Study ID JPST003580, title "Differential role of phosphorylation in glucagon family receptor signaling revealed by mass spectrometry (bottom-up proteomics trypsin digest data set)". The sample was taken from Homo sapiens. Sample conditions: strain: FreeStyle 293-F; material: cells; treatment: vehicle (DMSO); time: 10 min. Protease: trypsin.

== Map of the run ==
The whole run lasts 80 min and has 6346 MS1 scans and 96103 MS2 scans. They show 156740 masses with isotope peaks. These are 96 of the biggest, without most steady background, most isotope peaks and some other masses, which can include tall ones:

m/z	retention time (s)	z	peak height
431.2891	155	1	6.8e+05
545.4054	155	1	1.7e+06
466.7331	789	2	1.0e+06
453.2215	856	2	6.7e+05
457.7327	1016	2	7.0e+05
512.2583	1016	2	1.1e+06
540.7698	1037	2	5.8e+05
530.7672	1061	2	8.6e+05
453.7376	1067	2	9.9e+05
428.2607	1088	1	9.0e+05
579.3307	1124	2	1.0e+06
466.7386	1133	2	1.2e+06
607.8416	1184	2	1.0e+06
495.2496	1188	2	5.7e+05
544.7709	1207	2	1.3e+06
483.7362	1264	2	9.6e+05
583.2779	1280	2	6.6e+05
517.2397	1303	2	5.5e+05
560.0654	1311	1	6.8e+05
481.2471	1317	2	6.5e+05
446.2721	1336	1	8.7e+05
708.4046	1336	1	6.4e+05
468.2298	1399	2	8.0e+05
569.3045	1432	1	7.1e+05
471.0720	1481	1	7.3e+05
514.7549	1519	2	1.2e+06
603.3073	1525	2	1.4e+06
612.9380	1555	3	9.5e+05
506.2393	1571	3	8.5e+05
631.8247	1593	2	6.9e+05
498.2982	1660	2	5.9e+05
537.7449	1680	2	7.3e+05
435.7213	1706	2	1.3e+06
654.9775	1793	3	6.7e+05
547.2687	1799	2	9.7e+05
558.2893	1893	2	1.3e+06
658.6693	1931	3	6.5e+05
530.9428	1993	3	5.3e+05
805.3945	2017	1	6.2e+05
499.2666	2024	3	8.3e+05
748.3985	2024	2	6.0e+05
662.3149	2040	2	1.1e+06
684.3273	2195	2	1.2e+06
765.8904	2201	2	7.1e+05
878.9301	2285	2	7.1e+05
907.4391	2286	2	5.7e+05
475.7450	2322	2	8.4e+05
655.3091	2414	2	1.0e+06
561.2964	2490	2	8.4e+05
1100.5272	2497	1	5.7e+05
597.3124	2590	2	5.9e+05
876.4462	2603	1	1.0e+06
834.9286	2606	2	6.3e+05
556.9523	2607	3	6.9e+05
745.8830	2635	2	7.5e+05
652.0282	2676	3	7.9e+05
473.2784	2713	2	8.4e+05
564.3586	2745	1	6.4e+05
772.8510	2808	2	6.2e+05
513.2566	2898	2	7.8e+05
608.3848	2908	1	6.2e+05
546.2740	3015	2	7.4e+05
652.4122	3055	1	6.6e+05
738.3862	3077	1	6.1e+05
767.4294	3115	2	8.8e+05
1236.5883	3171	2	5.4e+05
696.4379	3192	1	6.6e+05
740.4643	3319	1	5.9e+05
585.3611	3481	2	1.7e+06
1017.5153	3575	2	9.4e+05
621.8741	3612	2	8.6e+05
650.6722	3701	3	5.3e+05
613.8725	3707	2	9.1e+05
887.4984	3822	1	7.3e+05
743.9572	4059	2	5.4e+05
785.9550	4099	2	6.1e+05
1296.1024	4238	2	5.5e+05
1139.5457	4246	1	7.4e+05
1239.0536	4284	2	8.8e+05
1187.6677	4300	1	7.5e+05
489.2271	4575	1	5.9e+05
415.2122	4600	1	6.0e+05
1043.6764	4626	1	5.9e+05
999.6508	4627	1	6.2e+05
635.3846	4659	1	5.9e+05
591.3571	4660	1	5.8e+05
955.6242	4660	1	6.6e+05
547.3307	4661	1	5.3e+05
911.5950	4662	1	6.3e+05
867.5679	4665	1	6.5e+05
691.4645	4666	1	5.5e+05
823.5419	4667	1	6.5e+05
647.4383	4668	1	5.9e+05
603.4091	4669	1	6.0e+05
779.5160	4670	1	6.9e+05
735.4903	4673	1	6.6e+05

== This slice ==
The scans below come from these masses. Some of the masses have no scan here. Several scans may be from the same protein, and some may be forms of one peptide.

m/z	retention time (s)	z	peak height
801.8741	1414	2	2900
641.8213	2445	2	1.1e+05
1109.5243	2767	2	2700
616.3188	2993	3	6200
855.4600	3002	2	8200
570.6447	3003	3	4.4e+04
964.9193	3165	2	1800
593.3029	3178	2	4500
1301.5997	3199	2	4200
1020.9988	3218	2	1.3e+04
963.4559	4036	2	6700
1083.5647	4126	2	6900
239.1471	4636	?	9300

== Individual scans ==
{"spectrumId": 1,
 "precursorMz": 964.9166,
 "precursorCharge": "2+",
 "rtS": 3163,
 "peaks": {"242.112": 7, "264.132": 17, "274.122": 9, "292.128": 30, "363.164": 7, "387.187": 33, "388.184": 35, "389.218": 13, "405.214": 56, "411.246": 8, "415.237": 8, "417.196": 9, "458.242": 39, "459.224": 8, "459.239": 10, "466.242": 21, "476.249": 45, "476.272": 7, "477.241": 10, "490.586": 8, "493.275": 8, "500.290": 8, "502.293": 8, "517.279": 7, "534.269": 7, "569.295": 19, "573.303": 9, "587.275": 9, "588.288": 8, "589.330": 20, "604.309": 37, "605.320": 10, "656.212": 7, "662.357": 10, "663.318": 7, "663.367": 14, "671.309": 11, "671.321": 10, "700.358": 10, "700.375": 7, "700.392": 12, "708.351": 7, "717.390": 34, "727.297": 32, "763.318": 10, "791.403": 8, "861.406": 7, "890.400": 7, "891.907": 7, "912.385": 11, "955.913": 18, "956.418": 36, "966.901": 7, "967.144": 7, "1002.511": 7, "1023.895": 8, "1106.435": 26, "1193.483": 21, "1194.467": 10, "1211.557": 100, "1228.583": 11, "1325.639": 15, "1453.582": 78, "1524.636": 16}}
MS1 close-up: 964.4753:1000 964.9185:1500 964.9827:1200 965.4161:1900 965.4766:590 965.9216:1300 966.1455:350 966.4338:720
Suggested sequence: QYLAPYSGC[Carbamidomethyl]SMGEYFR
Estimated probability: 0.90
Marked peaks:
mz,ion
671.31,y5
1106.44,y9
1193.48,y10
1453.58,y12
727.30,y12^2
1524.64,y13
292.13,b2
405.21,b3
476.25,b4
573.30,b5
274.12,b2-H2O
388.18,b3-NH3
458.24,b4-H2O
459.22,b4-NH3
264.13,a2
955.91,parent-H2O^2
956.42,parent-NH3^2

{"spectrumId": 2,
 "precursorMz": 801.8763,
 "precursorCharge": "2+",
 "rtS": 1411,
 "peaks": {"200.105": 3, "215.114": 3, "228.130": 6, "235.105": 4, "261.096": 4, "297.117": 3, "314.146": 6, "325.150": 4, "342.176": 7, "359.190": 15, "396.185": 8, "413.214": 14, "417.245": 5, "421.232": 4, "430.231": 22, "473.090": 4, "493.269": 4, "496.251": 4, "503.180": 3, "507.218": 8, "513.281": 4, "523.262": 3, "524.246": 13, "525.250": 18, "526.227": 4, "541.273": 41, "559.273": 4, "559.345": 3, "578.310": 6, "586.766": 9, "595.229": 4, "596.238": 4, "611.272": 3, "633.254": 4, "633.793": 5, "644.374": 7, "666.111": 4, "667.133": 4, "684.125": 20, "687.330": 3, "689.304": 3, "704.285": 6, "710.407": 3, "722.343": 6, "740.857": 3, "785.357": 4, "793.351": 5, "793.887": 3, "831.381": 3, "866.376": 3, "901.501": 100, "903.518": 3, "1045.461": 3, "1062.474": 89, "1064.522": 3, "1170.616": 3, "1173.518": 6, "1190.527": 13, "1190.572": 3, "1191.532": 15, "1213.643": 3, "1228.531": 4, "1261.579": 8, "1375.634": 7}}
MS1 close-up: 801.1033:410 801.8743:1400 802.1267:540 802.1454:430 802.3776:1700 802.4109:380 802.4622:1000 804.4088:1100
Suggested sequence: LNNAQPDQYEAPDK
Estimated probability: 0.99
Marked peaks:
mz,ion
359.19,y3
430.23,y4
559.27,y5
722.34,y6
1062.47,y9
1190.53,y10
1261.58,y11
1375.63,y12
228.13,b2
342.18,b3
413.21,b4
541.27,b5
1173.52,b10
1045.46,y9-NH3
586.77,y10-H2O^2
325.15,b3-NH3
396.19,b4-NH3
523.26,b5-H2O
524.25,b5-NH3
513.28,a5
793.35,parent-NH3^2
200.11,int AQ
314.15,int NAQ
633.25,int PDQYE
704.29,int PDQYEA
1191.53,y10 iso1

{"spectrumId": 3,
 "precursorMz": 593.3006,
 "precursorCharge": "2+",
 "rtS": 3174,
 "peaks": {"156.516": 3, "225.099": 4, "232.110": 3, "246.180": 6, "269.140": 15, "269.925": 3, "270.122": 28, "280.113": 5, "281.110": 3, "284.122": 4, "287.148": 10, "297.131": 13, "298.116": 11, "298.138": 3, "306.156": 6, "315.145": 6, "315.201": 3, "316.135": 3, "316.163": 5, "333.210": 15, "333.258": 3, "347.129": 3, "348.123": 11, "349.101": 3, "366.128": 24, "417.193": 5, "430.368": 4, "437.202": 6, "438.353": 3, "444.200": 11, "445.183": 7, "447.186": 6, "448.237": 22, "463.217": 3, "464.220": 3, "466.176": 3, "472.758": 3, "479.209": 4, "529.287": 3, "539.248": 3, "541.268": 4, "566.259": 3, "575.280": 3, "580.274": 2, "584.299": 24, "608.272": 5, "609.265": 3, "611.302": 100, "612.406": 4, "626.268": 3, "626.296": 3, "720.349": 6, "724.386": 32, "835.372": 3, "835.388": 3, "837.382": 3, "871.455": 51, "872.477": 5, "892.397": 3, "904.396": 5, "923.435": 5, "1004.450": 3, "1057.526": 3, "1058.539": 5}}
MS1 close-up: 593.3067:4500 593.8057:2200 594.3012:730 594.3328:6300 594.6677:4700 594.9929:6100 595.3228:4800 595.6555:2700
Suggested sequence: QWFIYDSVK
Estimated probability: 0.99
Marked peaks:
mz,ion
246.18,y2
333.21,y3
448.24,y4
611.30,y5
306.16,y5^2
724.39,y6
871.46,y7
1057.53,y8
315.15,b2
315.20,y3-H2O
297.13,b2-H2O
298.12,b2-NH3
444.20,b3-H2O
445.18,b3-NH3
720.35,b5-H2O
835.37,b6-H2O
287.15,a2
584.30,parent-H2O^2
366.13,int YDS
479.21,int IYDS
539.25,int FIYD

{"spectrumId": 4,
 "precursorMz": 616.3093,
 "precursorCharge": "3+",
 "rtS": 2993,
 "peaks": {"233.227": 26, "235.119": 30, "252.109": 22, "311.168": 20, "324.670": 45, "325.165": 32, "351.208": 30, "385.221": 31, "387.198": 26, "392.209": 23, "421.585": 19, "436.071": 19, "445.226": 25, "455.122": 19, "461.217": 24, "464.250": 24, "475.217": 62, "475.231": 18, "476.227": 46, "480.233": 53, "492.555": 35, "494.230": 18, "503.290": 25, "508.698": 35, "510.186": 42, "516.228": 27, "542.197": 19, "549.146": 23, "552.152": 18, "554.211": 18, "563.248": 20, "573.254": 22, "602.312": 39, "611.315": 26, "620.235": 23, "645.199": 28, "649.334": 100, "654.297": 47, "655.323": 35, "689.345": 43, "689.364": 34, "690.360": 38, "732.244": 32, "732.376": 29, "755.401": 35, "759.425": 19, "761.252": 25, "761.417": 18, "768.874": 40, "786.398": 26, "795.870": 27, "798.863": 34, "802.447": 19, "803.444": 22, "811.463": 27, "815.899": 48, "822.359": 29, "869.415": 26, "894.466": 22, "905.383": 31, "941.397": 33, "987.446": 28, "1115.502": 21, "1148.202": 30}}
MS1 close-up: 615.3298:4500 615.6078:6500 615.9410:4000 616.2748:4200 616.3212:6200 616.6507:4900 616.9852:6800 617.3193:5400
Suggested sequence: C[Carbamidomethyl]HGLSVEGFVLPSSTTR
Estimated probability: 0.90
Marked peaks:
mz,ion
464.25,y4
324.67,y6^2
761.42,y7
690.36,y13^2
654.30,b6
987.45,b9
494.23,b9^2
822.36,b8-H2O

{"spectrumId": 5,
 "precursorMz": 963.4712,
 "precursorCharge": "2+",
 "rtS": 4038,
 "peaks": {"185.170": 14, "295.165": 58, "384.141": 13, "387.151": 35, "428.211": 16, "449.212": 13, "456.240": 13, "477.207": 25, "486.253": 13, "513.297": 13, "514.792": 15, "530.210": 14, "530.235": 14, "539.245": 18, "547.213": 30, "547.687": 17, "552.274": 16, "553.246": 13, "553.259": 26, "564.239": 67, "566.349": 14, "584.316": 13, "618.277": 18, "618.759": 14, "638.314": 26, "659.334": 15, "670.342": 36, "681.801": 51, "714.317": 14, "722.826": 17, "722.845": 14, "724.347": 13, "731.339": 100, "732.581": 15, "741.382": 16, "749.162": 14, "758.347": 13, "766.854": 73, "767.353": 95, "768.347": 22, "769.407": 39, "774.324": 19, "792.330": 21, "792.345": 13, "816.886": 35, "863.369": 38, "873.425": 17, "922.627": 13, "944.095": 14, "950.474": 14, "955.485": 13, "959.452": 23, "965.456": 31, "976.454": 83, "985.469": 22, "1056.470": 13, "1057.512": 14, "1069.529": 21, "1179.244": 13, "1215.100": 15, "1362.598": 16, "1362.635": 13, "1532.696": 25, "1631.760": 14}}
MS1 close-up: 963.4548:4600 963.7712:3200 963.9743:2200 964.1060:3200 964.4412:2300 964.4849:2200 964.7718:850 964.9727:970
Suggested sequence: QGQYSPMAIEEQVAVIY
Estimated probability: 0.99
Marked peaks:
mz,ion
295.17,y2
950.47,y8
477.21,b4
564.24,b5
792.33,b7
863.37,b8
976.45,b9
1362.60,b12
1532.70,b14
1631.76,b15
547.21,b5-NH3
774.32,b7-H2O
449.21,a4
387.15,int EEQ
428.21,int EQVA

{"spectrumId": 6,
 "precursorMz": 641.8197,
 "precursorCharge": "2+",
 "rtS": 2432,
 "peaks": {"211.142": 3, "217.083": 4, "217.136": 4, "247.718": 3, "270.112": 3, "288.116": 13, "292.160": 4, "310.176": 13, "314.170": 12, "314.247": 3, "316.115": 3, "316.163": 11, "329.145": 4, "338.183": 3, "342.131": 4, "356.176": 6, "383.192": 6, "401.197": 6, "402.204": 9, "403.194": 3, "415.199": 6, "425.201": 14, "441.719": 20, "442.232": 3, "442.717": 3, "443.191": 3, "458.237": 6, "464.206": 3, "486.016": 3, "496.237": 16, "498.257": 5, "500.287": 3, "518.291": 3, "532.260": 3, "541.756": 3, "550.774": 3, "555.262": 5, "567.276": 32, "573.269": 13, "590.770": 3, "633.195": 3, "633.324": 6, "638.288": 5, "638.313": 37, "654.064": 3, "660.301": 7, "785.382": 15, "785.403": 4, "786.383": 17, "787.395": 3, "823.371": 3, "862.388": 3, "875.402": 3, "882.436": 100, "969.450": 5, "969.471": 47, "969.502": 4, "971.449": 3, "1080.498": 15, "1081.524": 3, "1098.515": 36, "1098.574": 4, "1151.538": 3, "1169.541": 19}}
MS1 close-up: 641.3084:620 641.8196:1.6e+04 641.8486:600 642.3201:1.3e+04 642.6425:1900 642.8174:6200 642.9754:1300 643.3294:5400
Suggested sequence: [Carbamidomethyl]-KQQM[Oxidation]AREYR
Estimated probability: 0.25
Marked peaks:
mz,ion
338.18,y2
969.45,y7
442.23,b3
660.30,b5
1080.50,y8-NH3

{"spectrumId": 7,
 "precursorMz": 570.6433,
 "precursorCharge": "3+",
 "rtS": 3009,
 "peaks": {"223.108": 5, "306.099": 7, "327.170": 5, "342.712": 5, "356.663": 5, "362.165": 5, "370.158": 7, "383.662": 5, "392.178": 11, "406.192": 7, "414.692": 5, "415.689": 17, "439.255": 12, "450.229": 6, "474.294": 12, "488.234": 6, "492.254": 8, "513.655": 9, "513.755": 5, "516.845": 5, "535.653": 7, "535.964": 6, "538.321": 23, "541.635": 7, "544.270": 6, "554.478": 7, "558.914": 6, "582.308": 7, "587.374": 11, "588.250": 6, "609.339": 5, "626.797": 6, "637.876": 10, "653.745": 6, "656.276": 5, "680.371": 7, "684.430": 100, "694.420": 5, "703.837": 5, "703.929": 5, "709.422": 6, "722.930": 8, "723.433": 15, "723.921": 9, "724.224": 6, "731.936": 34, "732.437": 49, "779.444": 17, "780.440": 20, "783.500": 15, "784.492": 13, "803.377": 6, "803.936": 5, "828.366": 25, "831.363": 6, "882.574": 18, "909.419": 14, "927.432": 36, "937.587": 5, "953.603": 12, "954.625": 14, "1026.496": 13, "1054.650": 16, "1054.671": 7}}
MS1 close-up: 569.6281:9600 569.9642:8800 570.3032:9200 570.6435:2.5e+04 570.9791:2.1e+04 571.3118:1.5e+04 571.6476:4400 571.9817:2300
Suggested sequence: SC[Carbamidomethyl]GLTHTAVVPLDLVK
Estimated probability: 0.99
Marked peaks:
mz,ion
474.29,y4
587.37,y5
684.43,y6
342.71,y6^2
783.50,y7
882.57,y8
953.60,y9
1054.65,y10
731.94,y14^2
541.64,y15^3
656.28,b6
828.37,b8
414.69,b8^2
927.43,b9
1026.50,b10
513.76,b10^2
637.88,y12-H2O^2
694.42,y13-H2O^2
722.93,y14-H2O^2
723.43,y14-NH3^2
370.16,b7-H2O^2
909.42,b9-H2O
439.26,int PLDL
538.32,int PLDLV
732.44,y14^2 iso1

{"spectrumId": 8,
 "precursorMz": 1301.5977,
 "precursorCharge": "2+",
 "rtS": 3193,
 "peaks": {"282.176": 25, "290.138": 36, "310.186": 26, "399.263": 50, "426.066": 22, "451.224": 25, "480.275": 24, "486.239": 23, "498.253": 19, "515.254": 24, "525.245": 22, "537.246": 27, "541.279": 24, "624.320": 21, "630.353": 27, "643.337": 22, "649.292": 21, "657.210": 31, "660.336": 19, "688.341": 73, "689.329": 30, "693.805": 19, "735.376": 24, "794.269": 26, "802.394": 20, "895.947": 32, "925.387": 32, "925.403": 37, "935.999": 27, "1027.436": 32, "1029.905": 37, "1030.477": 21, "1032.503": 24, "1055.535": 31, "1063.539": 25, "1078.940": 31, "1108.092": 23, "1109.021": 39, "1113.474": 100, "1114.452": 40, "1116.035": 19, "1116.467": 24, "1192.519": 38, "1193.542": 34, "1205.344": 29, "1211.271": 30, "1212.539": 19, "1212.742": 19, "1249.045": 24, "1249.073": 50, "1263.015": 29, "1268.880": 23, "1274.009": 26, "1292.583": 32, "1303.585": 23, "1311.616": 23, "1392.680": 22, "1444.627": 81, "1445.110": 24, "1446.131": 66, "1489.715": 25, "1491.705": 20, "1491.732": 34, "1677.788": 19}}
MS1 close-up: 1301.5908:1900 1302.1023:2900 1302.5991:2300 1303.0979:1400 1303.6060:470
Suggested sequence: VTVVC[Carbamidomethyl]EPEDYVVVSTEMQSSESK
Estimated probability: 0.90
Marked peaks:
mz,ion
537.25,y5
925.39,y8
1113.47,y10
1212.54,y11
1311.62,y12
399.26,b4
688.34,b6
1192.52,b10
1489.72,b13
1677.79,b15
1392.68,y13-H2O
282.18,b3-H2O
541.28,b5-H2O
660.34,a6
1292.58,parent-H2O^2

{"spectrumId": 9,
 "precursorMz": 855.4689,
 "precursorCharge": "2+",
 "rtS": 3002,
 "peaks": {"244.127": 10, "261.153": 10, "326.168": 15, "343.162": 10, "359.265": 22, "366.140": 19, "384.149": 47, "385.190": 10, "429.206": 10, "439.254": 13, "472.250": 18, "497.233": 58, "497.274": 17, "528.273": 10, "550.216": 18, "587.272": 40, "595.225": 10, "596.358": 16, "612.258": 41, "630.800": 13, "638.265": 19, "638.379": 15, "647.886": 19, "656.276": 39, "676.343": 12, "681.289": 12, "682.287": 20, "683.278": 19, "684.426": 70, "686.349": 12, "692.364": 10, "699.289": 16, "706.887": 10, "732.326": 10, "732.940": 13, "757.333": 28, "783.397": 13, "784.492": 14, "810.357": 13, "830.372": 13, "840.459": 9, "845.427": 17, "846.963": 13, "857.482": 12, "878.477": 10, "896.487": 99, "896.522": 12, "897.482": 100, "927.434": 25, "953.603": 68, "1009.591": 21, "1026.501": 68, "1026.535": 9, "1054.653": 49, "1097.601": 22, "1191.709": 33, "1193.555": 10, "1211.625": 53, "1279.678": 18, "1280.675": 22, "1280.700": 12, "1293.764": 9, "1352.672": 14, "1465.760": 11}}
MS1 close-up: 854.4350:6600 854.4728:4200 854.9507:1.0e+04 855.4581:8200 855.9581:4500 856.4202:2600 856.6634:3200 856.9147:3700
Same neutral mass as scan 7, at another charge and at about the same time. Shared peaks include scan 7's b6, b9, b10, y6, y9 and y10.
Suggested sequence: SC[Carbamidomethyl]GLTHTAVVPLDLVK
Estimated probability: 0.85
Marked peaks:
mz,ion
359.27,y3
684.43,y6
953.60,y9
1054.65,y10
1191.71,y11
596.36,y11^2
656.28,b6
757.33,b7
927.43,b9
1026.50,b10
676.34,b13^2
638.27,b6-H2O
810.36,b8-H2O
326.17,int PLD
439.25,int PLDL

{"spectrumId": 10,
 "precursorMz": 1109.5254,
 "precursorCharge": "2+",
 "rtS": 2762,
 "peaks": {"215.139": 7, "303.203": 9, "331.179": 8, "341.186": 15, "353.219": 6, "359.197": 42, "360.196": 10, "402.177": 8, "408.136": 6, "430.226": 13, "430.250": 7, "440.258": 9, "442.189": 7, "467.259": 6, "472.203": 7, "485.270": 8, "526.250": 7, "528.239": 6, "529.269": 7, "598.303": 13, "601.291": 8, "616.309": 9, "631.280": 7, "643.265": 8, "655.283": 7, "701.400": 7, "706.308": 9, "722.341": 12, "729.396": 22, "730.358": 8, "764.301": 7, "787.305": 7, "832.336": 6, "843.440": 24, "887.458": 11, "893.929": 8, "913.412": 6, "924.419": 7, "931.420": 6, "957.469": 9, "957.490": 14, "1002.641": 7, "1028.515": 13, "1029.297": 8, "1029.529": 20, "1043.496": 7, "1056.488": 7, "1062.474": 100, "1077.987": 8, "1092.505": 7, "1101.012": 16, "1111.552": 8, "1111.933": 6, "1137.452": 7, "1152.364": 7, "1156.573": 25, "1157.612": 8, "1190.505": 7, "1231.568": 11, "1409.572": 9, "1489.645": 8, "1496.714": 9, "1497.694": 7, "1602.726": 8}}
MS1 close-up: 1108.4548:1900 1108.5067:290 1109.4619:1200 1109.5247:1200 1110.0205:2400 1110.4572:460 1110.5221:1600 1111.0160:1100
Against scan 2, this peptide measures about 615.30 Da heavier. The peaks in common include that scan's y3, y4, y6 and y9. Shifted by that mass: scan 2's b2 to 843.44 (b8 here), b3 to 957.49 (b9 here), b4 to 1028.52 (b10 here), b5 to 1156.57 (b11 here).
Suggested sequence: TLAQAMLNNAQPDQYEAPDK
Estimated probability: 0.99
Marked peaks:
mz,ion
359.20,y3
430.23,y4
722.34,y6
1062.47,y9
631.28,y11^2
1489.65,y13
1602.73,y14
215.14,b2
485.27,b5
616.31,b6
729.40,b7
843.44,b8
957.49,b9
1028.52,b10
1156.57,b11
1496.71,b14
341.19,y3-H2O
467.26,b5-H2O
598.30,b6-H2O
701.40,a7
1101.01,parent-NH3^2
402.18,int AQAM

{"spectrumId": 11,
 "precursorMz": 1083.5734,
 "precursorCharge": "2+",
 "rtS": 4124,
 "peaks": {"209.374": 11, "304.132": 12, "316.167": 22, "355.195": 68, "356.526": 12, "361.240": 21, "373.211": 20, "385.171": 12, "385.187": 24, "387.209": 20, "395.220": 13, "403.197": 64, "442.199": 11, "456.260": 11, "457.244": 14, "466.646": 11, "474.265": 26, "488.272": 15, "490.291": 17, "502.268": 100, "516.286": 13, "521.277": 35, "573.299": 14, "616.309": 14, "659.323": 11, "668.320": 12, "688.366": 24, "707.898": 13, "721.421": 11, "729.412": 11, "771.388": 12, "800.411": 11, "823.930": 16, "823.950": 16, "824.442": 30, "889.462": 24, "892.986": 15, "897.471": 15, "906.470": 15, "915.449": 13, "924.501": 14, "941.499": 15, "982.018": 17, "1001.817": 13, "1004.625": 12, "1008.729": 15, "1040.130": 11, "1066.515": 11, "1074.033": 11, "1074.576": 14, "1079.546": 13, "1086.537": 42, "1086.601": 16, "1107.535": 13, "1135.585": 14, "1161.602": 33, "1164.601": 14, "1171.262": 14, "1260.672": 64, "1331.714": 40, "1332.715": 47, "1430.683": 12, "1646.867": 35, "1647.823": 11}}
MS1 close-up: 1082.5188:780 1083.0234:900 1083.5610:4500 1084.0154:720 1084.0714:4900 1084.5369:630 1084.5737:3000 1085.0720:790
Suggested sequence: SVVSFPAFAVEDSQLVELTK
Estimated probability: 0.90
Marked peaks:
mz,ion
361.24,y3
490.29,y4
1161.60,y10
1260.67,y11
1331.71,y12
1646.87,y15
823.93,y15^2
897.47,y16^2
373.21,b4
688.37,b7
906.47,b9
982.02,y18-NH3^2
355.20,b4-H2O
502.27,b5-H2O
1074.58,parent-H2O^2
316.17,int FPA
403.20,int SFPA
1332.72,y12 iso1

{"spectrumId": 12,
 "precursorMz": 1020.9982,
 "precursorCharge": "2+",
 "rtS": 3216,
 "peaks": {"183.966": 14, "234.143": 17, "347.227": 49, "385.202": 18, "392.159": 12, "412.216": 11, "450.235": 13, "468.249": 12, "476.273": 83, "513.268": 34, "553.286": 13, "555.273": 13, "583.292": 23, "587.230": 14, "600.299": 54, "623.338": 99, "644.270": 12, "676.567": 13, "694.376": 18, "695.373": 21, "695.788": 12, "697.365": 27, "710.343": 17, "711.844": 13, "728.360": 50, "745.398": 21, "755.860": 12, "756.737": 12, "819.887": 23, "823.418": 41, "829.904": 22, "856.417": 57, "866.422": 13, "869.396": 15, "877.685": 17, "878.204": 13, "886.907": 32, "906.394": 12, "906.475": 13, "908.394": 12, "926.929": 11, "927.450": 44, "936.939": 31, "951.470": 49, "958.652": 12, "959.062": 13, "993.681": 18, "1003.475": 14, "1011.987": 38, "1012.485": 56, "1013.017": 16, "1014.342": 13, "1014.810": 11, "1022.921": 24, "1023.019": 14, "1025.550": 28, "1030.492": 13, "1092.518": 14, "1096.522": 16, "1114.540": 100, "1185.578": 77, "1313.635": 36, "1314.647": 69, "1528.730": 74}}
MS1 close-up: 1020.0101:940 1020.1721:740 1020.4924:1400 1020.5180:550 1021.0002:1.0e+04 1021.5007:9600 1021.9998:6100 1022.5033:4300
Suggested sequence: GIVDQSQQAYQEAFEISK
Estimated probability: 0.99
Marked peaks:
mz,ion
234.14,y2
347.23,y3
476.27,y4
623.34,y5
694.38,y6
823.42,y7
951.47,y8
1114.54,y9
1185.58,y10
1313.64,y11
1528.73,y13
385.20,b4
513.27,b5
600.30,b6
728.36,b7
856.42,b8
927.45,b9
1096.52,y9-H2O
755.86,y13-H2O^2
819.89,y14-H2O^2
926.93,y16-H2O^2
710.34,b7-H2O
1011.99,parent-H2O^2
1012.49,parent-NH3^2

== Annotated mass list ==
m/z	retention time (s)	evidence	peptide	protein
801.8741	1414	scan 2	LNNAQPDQYEAPDK	TNPO1
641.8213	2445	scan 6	[Carbamidomethyl]-KQQM[Oxidation]AREYR (only a guess)	YWHAZ, if the peptide is right
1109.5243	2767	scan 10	TLAQAMLNNAQPDQYEAPDK	TNPO1
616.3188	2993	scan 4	C[Carbamidomethyl]HGLSVEGFVLPSSTTR	PHKA1
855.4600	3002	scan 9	SC[Carbamidomethyl]GLTHTAVVPLDLVK	SLC25A3
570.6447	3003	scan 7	SC[Carbamidomethyl]GLTHTAVVPLDLVK	SLC25A3
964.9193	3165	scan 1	QYLAPYSGC[Carbamidomethyl]SMGEYFR	ATP5F1A
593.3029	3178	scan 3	QWFIYDSVK	SLC25A3 (or a close relative)
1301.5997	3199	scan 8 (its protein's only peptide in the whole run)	VTVVC[Carbamidomethyl]EPEDYVVVSTEMQSSESK	ATIC (rests on one peptide)
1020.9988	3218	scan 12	GIVDQSQQAYQEAFEISK	YWHAZ
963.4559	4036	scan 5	QGQYSPMAIEEQVAVIY	ATP5F1A
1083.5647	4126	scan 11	SVVSFPAFAVEDSQLVELTK	PHKA1
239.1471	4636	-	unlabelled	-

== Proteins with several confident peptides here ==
- Scans 1 and 5: 2 peptides of ATP synthase F(1) complex subunit alpha, mitochondrial (ATP5F1A, P25705). These scans cover residues 286-301 and 473-489 of its 553 residues.
- Scans 2 and 10: 2 peptides of Transportin-1 (TNPO1, Q92973). These scans cover residues 627-646 of its 898 residues.
- Scans 3, 7 and 9: 2 peptides of Isoform B of Solute carrier family 25 member 3 (SLC25A3, Q00325-2). These scans cover residues 74-89 and 328-336 of its 361 residues. 1 of the peptides could also come from a close relative.
- Scans 4 and 11: 2 peptides of Phosphorylase b kinase regulatory subunit alpha, skeletal muscle isoform (PHKA1, P46020). These scans cover residues 261-280 and 1082-1098 of its 1223 residues.